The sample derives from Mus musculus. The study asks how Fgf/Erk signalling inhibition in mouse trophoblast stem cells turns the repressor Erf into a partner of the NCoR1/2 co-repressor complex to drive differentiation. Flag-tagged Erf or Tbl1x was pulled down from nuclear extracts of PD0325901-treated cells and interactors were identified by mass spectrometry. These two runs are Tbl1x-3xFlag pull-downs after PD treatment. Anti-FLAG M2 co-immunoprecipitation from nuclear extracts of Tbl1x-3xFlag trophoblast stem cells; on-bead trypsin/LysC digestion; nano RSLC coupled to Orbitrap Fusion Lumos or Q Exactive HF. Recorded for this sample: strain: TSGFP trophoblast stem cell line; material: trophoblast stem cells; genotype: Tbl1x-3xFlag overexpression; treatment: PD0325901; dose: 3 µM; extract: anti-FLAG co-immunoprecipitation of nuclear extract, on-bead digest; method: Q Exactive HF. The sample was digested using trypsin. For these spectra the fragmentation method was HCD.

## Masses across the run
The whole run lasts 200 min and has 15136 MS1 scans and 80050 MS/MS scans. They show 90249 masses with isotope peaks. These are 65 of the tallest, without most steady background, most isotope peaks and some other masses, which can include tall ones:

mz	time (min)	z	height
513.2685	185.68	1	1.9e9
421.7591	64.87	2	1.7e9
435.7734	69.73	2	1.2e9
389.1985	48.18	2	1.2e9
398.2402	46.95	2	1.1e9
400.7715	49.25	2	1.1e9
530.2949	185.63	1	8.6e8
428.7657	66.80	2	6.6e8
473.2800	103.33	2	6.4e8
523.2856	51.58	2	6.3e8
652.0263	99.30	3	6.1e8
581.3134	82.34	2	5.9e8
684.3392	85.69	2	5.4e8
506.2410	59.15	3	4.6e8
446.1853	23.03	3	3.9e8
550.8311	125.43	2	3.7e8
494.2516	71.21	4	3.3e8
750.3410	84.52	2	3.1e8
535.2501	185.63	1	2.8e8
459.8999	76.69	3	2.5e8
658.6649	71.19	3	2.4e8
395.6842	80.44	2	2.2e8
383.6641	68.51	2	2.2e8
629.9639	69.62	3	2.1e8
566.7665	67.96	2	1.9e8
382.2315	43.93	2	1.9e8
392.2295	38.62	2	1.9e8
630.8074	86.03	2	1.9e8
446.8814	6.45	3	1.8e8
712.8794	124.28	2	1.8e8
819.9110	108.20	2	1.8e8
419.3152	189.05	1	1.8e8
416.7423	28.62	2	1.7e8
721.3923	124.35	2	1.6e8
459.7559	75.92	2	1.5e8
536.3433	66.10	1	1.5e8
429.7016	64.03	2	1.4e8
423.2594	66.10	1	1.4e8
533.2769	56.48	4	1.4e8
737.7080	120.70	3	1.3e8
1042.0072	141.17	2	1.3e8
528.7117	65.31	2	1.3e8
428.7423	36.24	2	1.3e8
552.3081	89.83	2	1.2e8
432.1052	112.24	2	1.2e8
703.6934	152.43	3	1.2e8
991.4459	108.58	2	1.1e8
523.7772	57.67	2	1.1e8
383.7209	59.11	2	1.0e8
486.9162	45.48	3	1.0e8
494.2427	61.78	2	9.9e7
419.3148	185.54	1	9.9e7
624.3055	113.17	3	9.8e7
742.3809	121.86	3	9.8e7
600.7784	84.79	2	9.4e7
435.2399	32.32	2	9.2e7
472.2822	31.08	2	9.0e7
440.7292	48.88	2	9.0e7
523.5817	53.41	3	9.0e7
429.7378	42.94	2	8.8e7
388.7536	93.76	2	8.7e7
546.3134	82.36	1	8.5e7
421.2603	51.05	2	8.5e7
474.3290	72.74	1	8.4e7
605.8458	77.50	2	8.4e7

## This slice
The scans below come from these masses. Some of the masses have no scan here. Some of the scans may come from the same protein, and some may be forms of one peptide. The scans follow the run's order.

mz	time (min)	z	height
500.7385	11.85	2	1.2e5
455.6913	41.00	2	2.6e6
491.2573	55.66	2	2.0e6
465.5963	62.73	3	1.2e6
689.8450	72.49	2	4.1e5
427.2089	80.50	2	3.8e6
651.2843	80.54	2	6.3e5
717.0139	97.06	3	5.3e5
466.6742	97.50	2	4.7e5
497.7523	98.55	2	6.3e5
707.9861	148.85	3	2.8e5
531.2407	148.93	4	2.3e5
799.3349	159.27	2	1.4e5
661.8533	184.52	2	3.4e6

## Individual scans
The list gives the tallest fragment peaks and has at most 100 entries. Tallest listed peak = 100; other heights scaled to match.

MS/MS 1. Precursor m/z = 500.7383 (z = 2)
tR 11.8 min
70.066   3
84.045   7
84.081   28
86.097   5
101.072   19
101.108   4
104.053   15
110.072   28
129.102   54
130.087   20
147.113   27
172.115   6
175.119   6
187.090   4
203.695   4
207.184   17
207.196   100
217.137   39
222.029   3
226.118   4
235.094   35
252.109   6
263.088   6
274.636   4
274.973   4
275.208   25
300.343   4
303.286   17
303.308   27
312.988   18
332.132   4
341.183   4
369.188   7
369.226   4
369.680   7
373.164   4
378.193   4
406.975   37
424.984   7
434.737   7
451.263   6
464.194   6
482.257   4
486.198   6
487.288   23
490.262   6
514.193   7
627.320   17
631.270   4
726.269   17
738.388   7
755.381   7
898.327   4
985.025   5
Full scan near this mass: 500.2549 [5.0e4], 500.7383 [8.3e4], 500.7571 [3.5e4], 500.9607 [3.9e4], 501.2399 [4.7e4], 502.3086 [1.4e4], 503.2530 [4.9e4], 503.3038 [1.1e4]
Ion assignments:
- y1 +K, 147.11
- y2 +K, 275.21
- y4 +PD, 487.29
- y6 +NH, 738.39
- b2 +C(+45.99)L, 263.09
- b4 +NH, 514.19
- b6 +PD, 726.27
- y1-H2O, 129.10
- y1-NH3, 130.09
- a2, 235.09
- a4, 486.20
- int(PDK), 341.18
- immonium P, 70.07
- immonium K-NH3, 84.08
- immonium L/I, 86.10
- immonium K, 101.11
- immonium H, 110.07
Rank 1: C(+45.99)LNHPDKK 95%
From: Ataxin-10 (Atxn10, P28658)

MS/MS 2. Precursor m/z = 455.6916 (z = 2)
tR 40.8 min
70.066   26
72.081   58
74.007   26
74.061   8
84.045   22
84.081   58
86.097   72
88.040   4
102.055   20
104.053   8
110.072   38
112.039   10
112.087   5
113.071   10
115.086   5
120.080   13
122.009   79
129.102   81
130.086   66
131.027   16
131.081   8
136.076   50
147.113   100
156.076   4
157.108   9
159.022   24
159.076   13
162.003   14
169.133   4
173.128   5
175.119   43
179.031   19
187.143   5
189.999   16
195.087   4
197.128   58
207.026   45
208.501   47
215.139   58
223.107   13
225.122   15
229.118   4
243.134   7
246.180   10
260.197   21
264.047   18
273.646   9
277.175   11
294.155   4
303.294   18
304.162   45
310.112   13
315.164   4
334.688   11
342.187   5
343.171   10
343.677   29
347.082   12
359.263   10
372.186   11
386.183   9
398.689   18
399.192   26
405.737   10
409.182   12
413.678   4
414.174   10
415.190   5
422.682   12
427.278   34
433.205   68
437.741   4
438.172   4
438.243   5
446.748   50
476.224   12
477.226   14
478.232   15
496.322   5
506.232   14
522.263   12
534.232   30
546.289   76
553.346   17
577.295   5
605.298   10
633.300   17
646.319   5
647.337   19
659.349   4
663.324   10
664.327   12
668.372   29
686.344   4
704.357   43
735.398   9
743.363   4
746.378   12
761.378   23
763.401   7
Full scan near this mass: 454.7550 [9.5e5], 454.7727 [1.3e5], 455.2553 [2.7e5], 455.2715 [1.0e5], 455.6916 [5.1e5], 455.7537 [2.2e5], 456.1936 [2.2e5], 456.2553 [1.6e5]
Ion assignments:
- y1 +R, 175.12
- y2 +E, 304.16
- y3 +E, 433.21
- y4 +L, 546.29
- y4^2, 273.65
- y5 +T, 647.34
- y6 +G, 704.36
- y7 +G, 761.38
- b2 +C(+45.99)G, 207.03
- b3 +G, 264.05
- y1-H2O, 157.11
- y3-H2O, 415.19
- y5-H2O^2, 315.16
- y6-H2O, 686.34
- y6-H2O^2, 343.68
- y7-H2O, 743.36
- y7-H2O^2, 372.19
- b4-H2O, 347.08
- a1, 122.01
- a2, 179.03
- immonium T, 74.06
- immonium E-H2O, 84.05
- immonium L/I, 86.10
- immonium E, 102.06
- immonium R-NH3, 112.09
Rank 1: C(+45.99)GGTLEER 99%
From: Splicing factor 3A subunit 3 (Sf3a3, Q9D554)

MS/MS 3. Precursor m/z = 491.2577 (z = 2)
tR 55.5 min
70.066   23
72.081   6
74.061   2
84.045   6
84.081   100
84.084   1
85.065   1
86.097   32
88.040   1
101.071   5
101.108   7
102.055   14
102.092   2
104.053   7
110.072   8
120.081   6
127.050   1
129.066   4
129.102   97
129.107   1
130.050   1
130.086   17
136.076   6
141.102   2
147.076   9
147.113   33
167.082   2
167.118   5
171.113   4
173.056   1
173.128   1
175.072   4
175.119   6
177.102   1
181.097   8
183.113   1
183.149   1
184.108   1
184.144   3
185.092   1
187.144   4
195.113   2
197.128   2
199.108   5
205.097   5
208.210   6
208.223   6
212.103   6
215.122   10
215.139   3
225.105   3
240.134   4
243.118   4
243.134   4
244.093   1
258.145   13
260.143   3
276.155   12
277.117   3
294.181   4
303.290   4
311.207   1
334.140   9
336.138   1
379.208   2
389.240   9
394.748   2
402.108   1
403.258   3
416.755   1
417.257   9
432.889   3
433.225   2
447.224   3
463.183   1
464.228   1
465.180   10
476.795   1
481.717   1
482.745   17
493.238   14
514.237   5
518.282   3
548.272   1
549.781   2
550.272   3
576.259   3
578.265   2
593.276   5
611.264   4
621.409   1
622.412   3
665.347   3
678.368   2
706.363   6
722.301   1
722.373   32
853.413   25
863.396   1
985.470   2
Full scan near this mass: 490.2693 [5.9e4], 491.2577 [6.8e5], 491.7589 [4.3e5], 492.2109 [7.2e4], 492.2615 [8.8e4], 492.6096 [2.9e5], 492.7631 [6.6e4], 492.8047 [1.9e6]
Ion assignments:
- y1 +K, 147.11
- y2 +E, 276.16
- y3 +I, 389.24
- y4 +E, 518.28
- y5 +F, 665.35
- y6 +G, 722.37
- y7 +M, 853.41
- b2 +KM, 260.14
- b4 +GF, 464.23
- b5 +E, 593.28
- b6 +I, 706.36
- y1-H2O, 129.10
- y1-NH3, 130.09
- y2-H2O, 258.15
- b2-NH3, 243.12
- a1, 101.11
- a6, 678.37
- precursor-NH3^2, 482.75
- int(GFE), 334.14
- int(MGF), 336.14
- int(GFEI), 447.22
- int(MGFE), 465.18
- immonium E-H2O, 84.05
- immonium K-NH3, 84.08
- immonium L/I, 86.10
- immonium E, 102.06
- immonium M, 104.05
- immonium F, 120.08
Rank 1: KMGFEIEK 99%
From: Ataxin-10 (Atxn10, P28658)

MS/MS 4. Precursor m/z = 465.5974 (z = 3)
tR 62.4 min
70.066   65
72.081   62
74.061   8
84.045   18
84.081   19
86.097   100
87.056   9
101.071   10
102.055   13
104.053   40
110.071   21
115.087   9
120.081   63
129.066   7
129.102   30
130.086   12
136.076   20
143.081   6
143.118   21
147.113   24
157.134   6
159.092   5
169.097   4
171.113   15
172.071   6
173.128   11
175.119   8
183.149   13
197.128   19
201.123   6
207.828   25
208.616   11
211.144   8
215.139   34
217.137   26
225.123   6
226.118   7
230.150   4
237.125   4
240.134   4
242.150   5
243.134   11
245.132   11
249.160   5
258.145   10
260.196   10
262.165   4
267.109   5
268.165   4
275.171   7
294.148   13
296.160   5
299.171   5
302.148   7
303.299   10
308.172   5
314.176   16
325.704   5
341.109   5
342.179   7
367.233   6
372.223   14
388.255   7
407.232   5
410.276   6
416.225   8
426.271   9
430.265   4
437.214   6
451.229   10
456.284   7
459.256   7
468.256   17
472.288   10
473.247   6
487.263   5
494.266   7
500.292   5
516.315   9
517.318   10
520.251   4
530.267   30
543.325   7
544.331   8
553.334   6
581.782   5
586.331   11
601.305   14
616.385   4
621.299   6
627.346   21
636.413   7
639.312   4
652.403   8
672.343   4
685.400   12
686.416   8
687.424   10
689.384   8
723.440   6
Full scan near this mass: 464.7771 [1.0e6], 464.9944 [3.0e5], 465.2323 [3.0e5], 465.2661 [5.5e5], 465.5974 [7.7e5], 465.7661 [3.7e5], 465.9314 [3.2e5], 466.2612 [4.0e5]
Ion assignments:
- y1 +R, 175.12
- y4 +PGS, 416.23
- y4^2, 208.62
- y5 +G, 473.25
- y5^2, 237.13
- y6 +G, 530.27
- y7 +A, 601.31
- y8 +A, 672.34
- b4, 456.28
- b5 +P, 553.33
- b6 +V, 652.40
- b7 +A, 723.44
- y3-NH3, 302.15
- b5-H2O^2, 268.17
- int(VAA), 242.15
- immonium P, 70.07
- immonium V, 72.08
- immonium K-NH3, 84.08
- immonium L/I, 86.10
Rank 1: KLVDPVAAAGGPGSR 99%
From: CD2 antigen cytoplasmic tail-binding protein 2 (Cd2bp2, Q9CWK3)

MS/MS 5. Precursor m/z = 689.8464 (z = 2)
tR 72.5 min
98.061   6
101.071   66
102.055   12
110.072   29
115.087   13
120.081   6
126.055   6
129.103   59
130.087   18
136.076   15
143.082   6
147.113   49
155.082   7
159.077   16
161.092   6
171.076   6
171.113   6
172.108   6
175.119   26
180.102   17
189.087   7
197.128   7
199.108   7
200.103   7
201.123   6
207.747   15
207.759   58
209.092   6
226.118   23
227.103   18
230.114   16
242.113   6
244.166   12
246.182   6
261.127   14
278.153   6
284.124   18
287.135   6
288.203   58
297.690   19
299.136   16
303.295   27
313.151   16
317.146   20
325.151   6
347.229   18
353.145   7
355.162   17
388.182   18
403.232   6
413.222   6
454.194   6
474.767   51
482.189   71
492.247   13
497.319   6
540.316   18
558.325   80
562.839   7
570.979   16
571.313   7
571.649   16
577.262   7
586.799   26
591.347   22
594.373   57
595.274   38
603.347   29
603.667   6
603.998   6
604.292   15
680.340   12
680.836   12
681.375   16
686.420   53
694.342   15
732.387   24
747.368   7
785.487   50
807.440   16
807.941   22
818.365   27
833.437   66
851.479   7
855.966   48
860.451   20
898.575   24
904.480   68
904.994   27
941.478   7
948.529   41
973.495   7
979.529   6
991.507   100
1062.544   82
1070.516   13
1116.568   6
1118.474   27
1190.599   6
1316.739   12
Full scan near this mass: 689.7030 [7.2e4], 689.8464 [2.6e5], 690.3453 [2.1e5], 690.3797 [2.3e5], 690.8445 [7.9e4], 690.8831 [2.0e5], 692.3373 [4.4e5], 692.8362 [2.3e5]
Ion assignments:
- y1 +R, 175.12
- y2 +L, 288.20
- y3 +D, 403.23
- y5 +SL, 603.35
- y6 +E, 732.39
- y7 +T, 833.44
- y8 +A, 904.48
- y9 +S, 991.51
- y10 +A, 1062.54
- y11 +Q, 1190.60
- b2 +TS, 189.09
- b3 +Q, 317.15
- b4 +A, 388.18
- y9-H2O, 973.50
- y11-H2O^2, 586.80
- b2-H2O, 171.08
- b3-H2O, 299.14
- a2, 161.09
- precursor-H2O^2, 680.84
- int(ASA), 230.11
- int(SQA), 287.14
- immonium Q, 101.07
- immonium E, 102.06
Rank 1: TSQASATESLDLR 99%
From: Protein Shroom1 (Shroom1, Q5SX79)

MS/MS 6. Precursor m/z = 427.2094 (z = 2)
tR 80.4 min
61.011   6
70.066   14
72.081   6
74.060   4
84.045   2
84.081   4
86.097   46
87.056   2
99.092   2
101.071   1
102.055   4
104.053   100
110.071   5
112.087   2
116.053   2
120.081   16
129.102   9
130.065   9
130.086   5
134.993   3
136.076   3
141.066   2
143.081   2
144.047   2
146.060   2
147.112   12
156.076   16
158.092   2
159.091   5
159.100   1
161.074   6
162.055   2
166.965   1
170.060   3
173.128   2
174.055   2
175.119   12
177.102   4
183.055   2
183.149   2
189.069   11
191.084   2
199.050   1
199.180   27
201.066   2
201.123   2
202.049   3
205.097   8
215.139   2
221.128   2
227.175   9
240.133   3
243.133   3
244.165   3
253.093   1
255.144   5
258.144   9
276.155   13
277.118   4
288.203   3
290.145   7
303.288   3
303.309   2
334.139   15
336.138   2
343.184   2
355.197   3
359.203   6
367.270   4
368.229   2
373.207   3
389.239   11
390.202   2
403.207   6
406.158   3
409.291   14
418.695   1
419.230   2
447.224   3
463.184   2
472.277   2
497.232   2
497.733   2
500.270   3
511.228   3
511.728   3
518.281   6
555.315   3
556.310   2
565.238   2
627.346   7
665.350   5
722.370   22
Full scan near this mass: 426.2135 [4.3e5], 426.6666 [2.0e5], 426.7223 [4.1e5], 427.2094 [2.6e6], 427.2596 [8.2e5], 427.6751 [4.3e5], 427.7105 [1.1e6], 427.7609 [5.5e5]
Relative to scan 3, the neutral mass is about 128.10 Da lighter. The peaks in common include that scan's y1, y2, y3, y4, y5 and y6. Shifted by that mass: that scan's b4 to 336.14 (b3 here).
Ion assignments:
- y1 +K, 147.11
- y2 +E, 276.16
- y3 +I, 389.24
- y4 +E, 518.28
- y5 +F, 665.35
- y6 +G, 722.37
- b2 +MG, 189.07
- b3 +F, 336.14
- y1-H2O, 129.10
- y1-NH3, 130.09
- y2-H2O, 258.14
- y4-H2O, 500.27
- a2, 161.07
- precursor-NH3^2, 418.70
- int(GF-CO), 177.10
- int(GF), 205.10
- int(EI-CO), 215.14
- int(EI), 243.13
- int(FE), 277.12
- int(GFE), 334.14
- int(FEI), 390.20
- int(GFEI), 447.22
- immonium E-H2O, 84.05
- immonium K-NH3, 84.08
- immonium L/I, 86.10
- immonium E, 102.06
- immonium M, 104.05
- immonium F, 120.08
Rank 1: MGFEIEK 99%
From: Ataxin-10 (Atxn10, P28658)

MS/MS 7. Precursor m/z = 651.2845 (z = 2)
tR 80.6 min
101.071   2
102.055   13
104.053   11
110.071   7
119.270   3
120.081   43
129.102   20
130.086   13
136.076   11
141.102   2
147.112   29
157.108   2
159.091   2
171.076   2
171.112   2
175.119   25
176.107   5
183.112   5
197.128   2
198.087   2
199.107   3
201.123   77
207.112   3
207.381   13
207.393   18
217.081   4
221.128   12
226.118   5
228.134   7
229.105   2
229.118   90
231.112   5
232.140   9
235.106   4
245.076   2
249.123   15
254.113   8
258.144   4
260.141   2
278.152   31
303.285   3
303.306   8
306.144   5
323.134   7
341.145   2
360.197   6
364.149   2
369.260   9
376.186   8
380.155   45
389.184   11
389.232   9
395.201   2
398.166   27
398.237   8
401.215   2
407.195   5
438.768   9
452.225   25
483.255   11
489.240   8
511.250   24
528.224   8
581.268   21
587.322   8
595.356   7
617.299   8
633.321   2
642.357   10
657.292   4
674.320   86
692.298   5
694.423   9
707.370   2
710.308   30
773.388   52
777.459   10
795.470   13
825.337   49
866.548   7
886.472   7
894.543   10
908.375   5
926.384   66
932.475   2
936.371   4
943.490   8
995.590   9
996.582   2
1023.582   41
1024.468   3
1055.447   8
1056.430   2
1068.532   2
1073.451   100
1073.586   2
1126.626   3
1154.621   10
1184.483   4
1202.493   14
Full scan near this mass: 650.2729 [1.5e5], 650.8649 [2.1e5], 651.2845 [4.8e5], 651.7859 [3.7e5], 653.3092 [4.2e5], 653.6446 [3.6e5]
Ion assignments:
- y1 +R, 175.12
- y2 +G, 232.14
- y3 +Y, 395.20
- y4 +G, 452.23
- y5 +E, 581.27
- y6 +E, 710.31
- y7 +D, 825.34
- y8 +T, 926.38
- y9 +F, 1073.45
- y10 +E, 1202.49
- b2 +VE, 229.12
- b3 +F, 376.19
- y1-H2O, 157.11
- y6-H2O, 692.30
- y8-H2O, 908.38
- y9-H2O, 1055.45
- y9-NH3, 1056.43
- y9-H2O^2, 528.22
- y10-H2O, 1184.48
- a2, 201.12
- int(TD), 217.08
- int(FT-CO), 221.13
- int(FT-H2O), 231.11
- int(DE), 245.08
- int(FT), 249.12
- int(FTD), 364.15
- immonium E, 102.06
- immonium F, 120.08
- immonium Y, 136.08
Rank 1: VEFTDEEGYGR 99%
From: Splicing factor 3A subunit 3 (Sf3a3, Q9D554)

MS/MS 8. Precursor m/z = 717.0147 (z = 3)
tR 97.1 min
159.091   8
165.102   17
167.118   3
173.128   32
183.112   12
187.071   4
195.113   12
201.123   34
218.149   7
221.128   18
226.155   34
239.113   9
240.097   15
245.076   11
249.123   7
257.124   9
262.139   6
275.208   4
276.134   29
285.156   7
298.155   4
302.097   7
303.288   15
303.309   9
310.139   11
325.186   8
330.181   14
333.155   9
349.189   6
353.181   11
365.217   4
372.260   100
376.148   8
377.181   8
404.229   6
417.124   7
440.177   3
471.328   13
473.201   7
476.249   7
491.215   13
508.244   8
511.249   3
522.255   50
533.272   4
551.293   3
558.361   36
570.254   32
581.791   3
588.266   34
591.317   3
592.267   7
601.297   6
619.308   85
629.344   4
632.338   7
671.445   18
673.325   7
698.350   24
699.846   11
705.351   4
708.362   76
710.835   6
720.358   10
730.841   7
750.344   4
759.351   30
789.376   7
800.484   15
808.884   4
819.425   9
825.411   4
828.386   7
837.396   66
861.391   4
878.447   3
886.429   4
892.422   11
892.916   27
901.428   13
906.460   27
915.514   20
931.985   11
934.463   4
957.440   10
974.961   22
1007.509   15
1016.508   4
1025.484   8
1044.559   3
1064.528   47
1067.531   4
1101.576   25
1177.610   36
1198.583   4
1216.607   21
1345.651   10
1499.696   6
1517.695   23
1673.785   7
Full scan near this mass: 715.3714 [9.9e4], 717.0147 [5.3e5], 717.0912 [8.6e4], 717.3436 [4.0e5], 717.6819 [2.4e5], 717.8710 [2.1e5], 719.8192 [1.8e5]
Ion assignments:
- y2 +KK, 275.21
- y3 +P, 372.26
- y4 +V, 471.33
- y5 +S, 558.36
- y6 +I, 671.45
- y7 +E, 800.48
- y8 +D, 915.51
- y9 +E, 1044.56
- y10 +G, 1101.58
- y10^2, 551.29
- y11 +D, 1216.61
- y12 +E, 1345.65
- y12^2, 673.33
- y13^2 +D, 730.84
- y14 +G, 1517.70
- y14^2, 759.35
- y15^2 +V, 808.88
- y16 +G, 1673.79
- y16^2, 837.40
- y17^2 +Q, 901.43
- y18^2 +F, 974.96
- y19^2 +T, 1025.48
- b2 +VT, 201.12
- b4 +FQ, 476.25
- b5 +G, 533.27
- b6 +V, 632.34
- y14-H2O, 1499.70
- y14-H2O^2, 750.34
- y16-H2O^2, 828.39
- y17-H2O^2, 892.42
- y17-NH3^2, 892.92
- b2-H2O, 183.11
- b3-H2O, 330.18
- a2, 173.13
- int(GE), 187.07
- int(TF-CO), 221.13
- int(PK), 226.16
- int(DE), 245.08
- int(TF), 249.12
- int(FQ), 276.13
- int(QGV), 285.16
- int(GDE), 302.10
- int(FQG), 333.16
- int(TFQ), 377.18
- int(GDED), 417.12
Rank 1: VTFQGVGDEDGEDEISVPKK 99%
From: CD2 antigen cytoplasmic tail-binding protein 2 (Cd2bp2, Q9CWK3)

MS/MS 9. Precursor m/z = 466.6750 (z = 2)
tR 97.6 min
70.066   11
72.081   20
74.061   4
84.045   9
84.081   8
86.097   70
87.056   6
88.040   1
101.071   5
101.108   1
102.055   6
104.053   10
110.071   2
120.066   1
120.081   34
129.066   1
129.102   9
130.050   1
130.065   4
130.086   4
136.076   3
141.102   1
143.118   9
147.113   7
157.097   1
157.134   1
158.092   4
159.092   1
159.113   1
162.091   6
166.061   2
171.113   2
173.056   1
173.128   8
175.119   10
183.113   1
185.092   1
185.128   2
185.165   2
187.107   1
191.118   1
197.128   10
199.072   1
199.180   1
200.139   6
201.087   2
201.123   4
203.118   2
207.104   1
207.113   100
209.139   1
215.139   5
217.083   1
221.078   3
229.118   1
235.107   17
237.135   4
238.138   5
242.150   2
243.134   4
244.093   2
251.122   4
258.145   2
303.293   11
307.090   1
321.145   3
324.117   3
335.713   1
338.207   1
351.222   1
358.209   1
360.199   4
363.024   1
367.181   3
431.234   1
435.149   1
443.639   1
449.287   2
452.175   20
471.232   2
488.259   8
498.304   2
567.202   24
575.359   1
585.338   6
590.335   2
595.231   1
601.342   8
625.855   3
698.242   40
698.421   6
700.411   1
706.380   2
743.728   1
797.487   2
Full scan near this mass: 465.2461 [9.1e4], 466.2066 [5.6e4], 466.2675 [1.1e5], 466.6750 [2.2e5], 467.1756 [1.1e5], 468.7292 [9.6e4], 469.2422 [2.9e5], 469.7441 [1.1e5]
Ion assignments:
- y1 +R, 175.12
- y2 +C(+45.99), 324.12
- y3 +Q, 452.18
- y4 +D, 567.20
- y5 +M, 698.24
- b2 +SF, 235.11
- y1-NH3, 158.09
- y2-NH3, 307.09
- y3-NH3, 435.15
- a2, 207.11
- int(DQ), 244.09
- immonium Q-NH3, 84.05
- immonium D, 88.04
- immonium Q, 101.07
- immonium M, 104.05
- immonium F, 120.08
Rank 1: SFMDQC(+45.99)R 98%
From: Ataxin-10 (Atxn10, P28658)

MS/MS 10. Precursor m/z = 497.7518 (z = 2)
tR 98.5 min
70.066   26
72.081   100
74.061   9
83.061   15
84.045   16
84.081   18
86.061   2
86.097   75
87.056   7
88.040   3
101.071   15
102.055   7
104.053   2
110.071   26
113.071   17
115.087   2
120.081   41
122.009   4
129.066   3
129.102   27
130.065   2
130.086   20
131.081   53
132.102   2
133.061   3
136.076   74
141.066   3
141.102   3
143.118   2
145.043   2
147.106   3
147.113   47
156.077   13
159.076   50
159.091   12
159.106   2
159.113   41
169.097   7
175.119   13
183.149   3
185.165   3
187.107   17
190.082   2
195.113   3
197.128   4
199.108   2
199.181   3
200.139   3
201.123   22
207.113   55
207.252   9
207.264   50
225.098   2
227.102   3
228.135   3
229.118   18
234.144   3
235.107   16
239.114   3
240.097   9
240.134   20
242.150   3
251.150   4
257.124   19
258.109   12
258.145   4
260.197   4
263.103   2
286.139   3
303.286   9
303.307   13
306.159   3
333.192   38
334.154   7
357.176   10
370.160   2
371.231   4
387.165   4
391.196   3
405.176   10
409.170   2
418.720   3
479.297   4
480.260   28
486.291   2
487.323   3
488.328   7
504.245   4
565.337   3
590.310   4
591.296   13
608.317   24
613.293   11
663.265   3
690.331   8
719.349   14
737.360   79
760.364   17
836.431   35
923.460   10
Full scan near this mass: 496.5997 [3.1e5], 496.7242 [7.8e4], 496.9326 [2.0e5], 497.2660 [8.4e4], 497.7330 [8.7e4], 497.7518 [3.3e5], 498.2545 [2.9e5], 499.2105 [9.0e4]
Ion assignments:
- y1 +K, 147.11
- y2 +W, 333.19
- y3 +F, 480.26
- y4 +Q, 608.32
- y5 +E, 737.36
- y6 +V, 836.43
- y6^2, 418.72
- y7 +S, 923.46
- b2 +AS, 159.08
- b3 +V, 258.15
- y1-H2O, 129.10
- y1-NH3, 130.09
- y4-H2O, 590.31
- y4-NH3, 591.30
- y5-H2O, 719.35
- b2-H2O, 141.07
- b3-H2O, 240.13
- a2, 131.08
- int(SV-CO), 159.11
- int(SV-H2O), 169.10
- int(SV), 187.11
- int(VE-CO), 201.12
- int(VE), 229.12
- int(EQ-H2O), 240.10
- int(EQ), 258.11
- int(FW-CO), 306.16
- int(FW), 334.15
- int(VEQ), 357.18
- int(EQF-H2O), 387.17
- int(EQF), 405.18
- int(VEQF), 504.25
- immonium V, 72.08
- immonium E-H2O, 84.05
- immonium K-NH3, 84.08
- immonium Q, 101.07
- immonium E, 102.06
- immonium F, 120.08
- immonium W, 159.09
Rank 1: ASVEQFWK 99%
From: Eukaryotic translation initiation factor 4E type 2 (Eif4e2, Q8BMB3)

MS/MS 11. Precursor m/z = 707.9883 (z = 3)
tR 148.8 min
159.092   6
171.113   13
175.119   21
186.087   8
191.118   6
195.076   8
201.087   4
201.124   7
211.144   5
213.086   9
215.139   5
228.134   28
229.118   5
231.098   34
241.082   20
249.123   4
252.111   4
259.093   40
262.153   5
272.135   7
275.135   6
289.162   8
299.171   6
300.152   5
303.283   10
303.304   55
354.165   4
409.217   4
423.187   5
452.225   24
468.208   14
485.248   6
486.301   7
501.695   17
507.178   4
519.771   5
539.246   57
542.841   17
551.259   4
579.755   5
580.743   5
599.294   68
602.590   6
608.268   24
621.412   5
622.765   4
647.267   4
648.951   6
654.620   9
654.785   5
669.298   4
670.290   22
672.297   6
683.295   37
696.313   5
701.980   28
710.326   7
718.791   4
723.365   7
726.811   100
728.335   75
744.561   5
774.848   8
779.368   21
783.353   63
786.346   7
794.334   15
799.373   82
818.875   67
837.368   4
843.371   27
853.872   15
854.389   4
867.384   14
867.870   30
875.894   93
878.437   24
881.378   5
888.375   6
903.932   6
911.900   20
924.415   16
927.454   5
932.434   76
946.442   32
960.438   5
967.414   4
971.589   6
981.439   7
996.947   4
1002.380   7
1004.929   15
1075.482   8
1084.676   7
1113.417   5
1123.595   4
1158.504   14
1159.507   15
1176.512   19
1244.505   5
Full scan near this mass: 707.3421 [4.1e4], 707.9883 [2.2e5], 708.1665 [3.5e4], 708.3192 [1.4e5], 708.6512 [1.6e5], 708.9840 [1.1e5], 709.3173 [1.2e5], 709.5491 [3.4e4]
Ion assignments:
- y1 +R, 175.12
- y2 +N, 289.16
- y3 +Y, 452.23
- y4 +F, 599.29
- y4^2, 300.15
- y5 +E, 728.34
- y6 +A, 799.37
- y7 +F, 946.44
- y10^2 +PNE(+21.98), 654.79
- y11^2 +G, 683.30
- y12^2 +S, 726.81
- y13^2 +I, 783.35
- y14^2 +A, 818.88
- y15^2 +N, 875.89
- y16^2 +L, 932.43
- b2 +EE, 259.09
- b11, 1176.51
- y2-NH3, 272.14
- y5-H2O, 710.33
- y15-NH3^2, 867.38
- b2-H2O, 241.08
- b3-H2O, 354.17
- b4-H2O, 468.21
- b5-H2O, 539.25
- b11-H2O, 1158.50
- a2, 231.10
- precursor-H2O^3, 701.98
- int(NA), 186.09
- int(AE), 201.09
- int(IS), 201.12
- int(LN), 228.13
- int(LNA), 299.17
- b11-H2O M+1, 1159.51
Rank 1: EELNAISGPNEFAEFYNR plus a sodium ion in place of a proton (+21.982 Da), site not determined 90%
From: Splicing factor 3A subunit 3 (Sf3a3, Q9D554)

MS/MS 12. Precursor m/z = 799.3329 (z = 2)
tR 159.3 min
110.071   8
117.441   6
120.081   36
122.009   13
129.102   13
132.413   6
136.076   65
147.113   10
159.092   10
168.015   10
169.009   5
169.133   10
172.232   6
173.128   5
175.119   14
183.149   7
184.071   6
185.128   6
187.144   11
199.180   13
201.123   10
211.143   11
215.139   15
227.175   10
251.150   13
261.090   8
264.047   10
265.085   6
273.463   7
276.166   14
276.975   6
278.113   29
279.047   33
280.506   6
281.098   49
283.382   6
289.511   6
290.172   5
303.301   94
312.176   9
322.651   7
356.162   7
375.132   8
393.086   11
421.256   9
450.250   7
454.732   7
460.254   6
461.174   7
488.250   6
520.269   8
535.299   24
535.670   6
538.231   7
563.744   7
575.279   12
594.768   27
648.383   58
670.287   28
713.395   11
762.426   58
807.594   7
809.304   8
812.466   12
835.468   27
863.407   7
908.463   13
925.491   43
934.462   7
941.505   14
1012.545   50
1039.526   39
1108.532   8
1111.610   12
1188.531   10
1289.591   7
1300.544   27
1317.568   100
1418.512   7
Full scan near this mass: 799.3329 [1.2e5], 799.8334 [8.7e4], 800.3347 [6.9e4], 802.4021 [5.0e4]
Ion assignments:
- y1 +C(+45.99), 168.02
- y2 +I, 281.10
- b2 +LH, 251.15
- b4 +GL, 421.26
- b5 +N, 535.30
- b6 +I, 648.38
- b7 +N, 762.43
- b8 +Y, 925.49
- b9 +N, 1039.53
- b9^2, 520.27
- b10 +C(+45.99), 1188.53
- b10^2, 594.77
- b11 +E, 1317.57
- b8-NH3, 908.46
- b8-NH3^2, 454.73
- b11-NH3, 1300.54
- int(NC(+45.99)), 264.05
- int(NY), 278.11
- int(C(+45.99)E), 279.05
- immonium H, 110.07
- immonium Y, 136.08
Rank 1: LHGLNINYNC(+45.99)EIC(+45.99) 99%
From: Splicing factor 3A subunit 3 (Sf3a3, Q9D554)

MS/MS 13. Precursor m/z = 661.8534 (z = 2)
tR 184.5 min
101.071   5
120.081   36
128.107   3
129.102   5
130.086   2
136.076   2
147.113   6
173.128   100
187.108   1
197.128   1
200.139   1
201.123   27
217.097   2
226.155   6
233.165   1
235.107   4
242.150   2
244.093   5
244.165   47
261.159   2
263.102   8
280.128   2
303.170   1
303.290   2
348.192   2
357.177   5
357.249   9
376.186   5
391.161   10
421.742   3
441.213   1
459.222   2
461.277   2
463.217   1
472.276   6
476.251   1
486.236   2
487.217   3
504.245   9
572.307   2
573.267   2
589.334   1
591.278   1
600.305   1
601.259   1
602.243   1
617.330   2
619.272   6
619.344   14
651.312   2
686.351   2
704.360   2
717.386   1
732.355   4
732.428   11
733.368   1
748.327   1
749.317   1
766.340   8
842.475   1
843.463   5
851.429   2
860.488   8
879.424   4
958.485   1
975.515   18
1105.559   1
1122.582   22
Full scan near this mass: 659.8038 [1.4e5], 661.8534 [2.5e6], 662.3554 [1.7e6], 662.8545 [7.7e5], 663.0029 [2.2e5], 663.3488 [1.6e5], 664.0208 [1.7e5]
Ion assignments:
- y1 +K, 147.11
- y2 +P, 244.17
- y3 +I, 357.25
- y4 +D, 472.28
- y5 +F, 619.34
- y6 +L, 732.43
- y7 +Q, 860.49
- y8 +D, 975.52
- y9 +F, 1122.58
- b2 +SI, 201.12
- b3 +F, 348.19
- b4 +D, 463.22
- b5 +Q, 591.28
- b6 +L, 704.36
- b7 +F, 851.43
- y1-H2O, 129.10
- y1-NH3, 130.09
- y2-H2O, 226.16
- y7-H2O, 842.48
- y7-NH3, 843.46
- y7-H2O^2, 421.74
- y8-NH3, 958.49
- y9-NH3, 1105.56
- b5-H2O, 573.27
- b6-H2O, 686.35
- a2, 173.13
- int(IF-CO), 233.17
- int(FD-CO), 235.11
- int(QL), 242.15
- int(DQ), 244.09
- int(IF), 261.16
- int(FD), 263.10
- int(DQL), 357.18
- int(IFD), 376.19
- int(FDQ), 391.16
- int(IFDQ), 504.25
- immonium Q, 101.07
- immonium F, 120.08
Rank 1: SIFDQLFDIPK 99%
From: Splicing factor 3A subunit 3 (Sf3a3, Q9D554)

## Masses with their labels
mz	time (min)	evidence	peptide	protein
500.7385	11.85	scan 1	C(+45.99)LNHPDKK	Atxn10
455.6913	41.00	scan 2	C(+45.99)GGTLEER	Sf3a3
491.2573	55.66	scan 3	KMGFEIEK	Atxn10
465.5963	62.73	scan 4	KLVDPVAAAGGPGSR	Cd2bp2
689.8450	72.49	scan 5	TSQASATESLDLR	Shroom1
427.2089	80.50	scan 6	MGFEIEK	Atxn10
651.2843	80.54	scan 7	VEFTDEEGYGR	Sf3a3
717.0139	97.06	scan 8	VTFQGVGDEDGEDEISVPKK	Cd2bp2
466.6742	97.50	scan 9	SFMDQC(+45.99)R	Atxn10
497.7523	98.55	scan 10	ASVEQFWK	Eif4e2
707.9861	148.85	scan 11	EELNAISGPNEFAEFYNR and a sodium ion in place of a proton (+21.982 Da), position not fixed by the fragments	Sf3a3
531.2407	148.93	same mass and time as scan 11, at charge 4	EELNAISGPNEFAEFYNR + a sodium ion in place of a proton (+21.982 Da) (site open)	Sf3a3
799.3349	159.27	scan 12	LHGLNINYNC(+45.99)EIC(+45.99)	Sf3a3
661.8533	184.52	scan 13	SIFDQLFDIPK	Sf3a3

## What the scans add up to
- Scans 1, 3, 6 and 9: 4 peptides of Ataxin-10 (Atxn10, P28658). These scans cover residues 165-172, 278-284 and 452-459 of its 475 residues.
- Scans 2, 7, 11, 12 and 13: 5 peptides of Splicing factor 3A subunit 3 (Sf3a3, Q9D554). These scans cover residues 70-87, 128-138, 165-175, 274-281 and 399-411 of its 501 residues.
- Scans 4 and 8: 2 peptides of CD2 antigen cytoplasmic tail-binding protein 2 (Cd2bp2, Q9CWK3). These scans cover residues 6-40 of its 342 residues.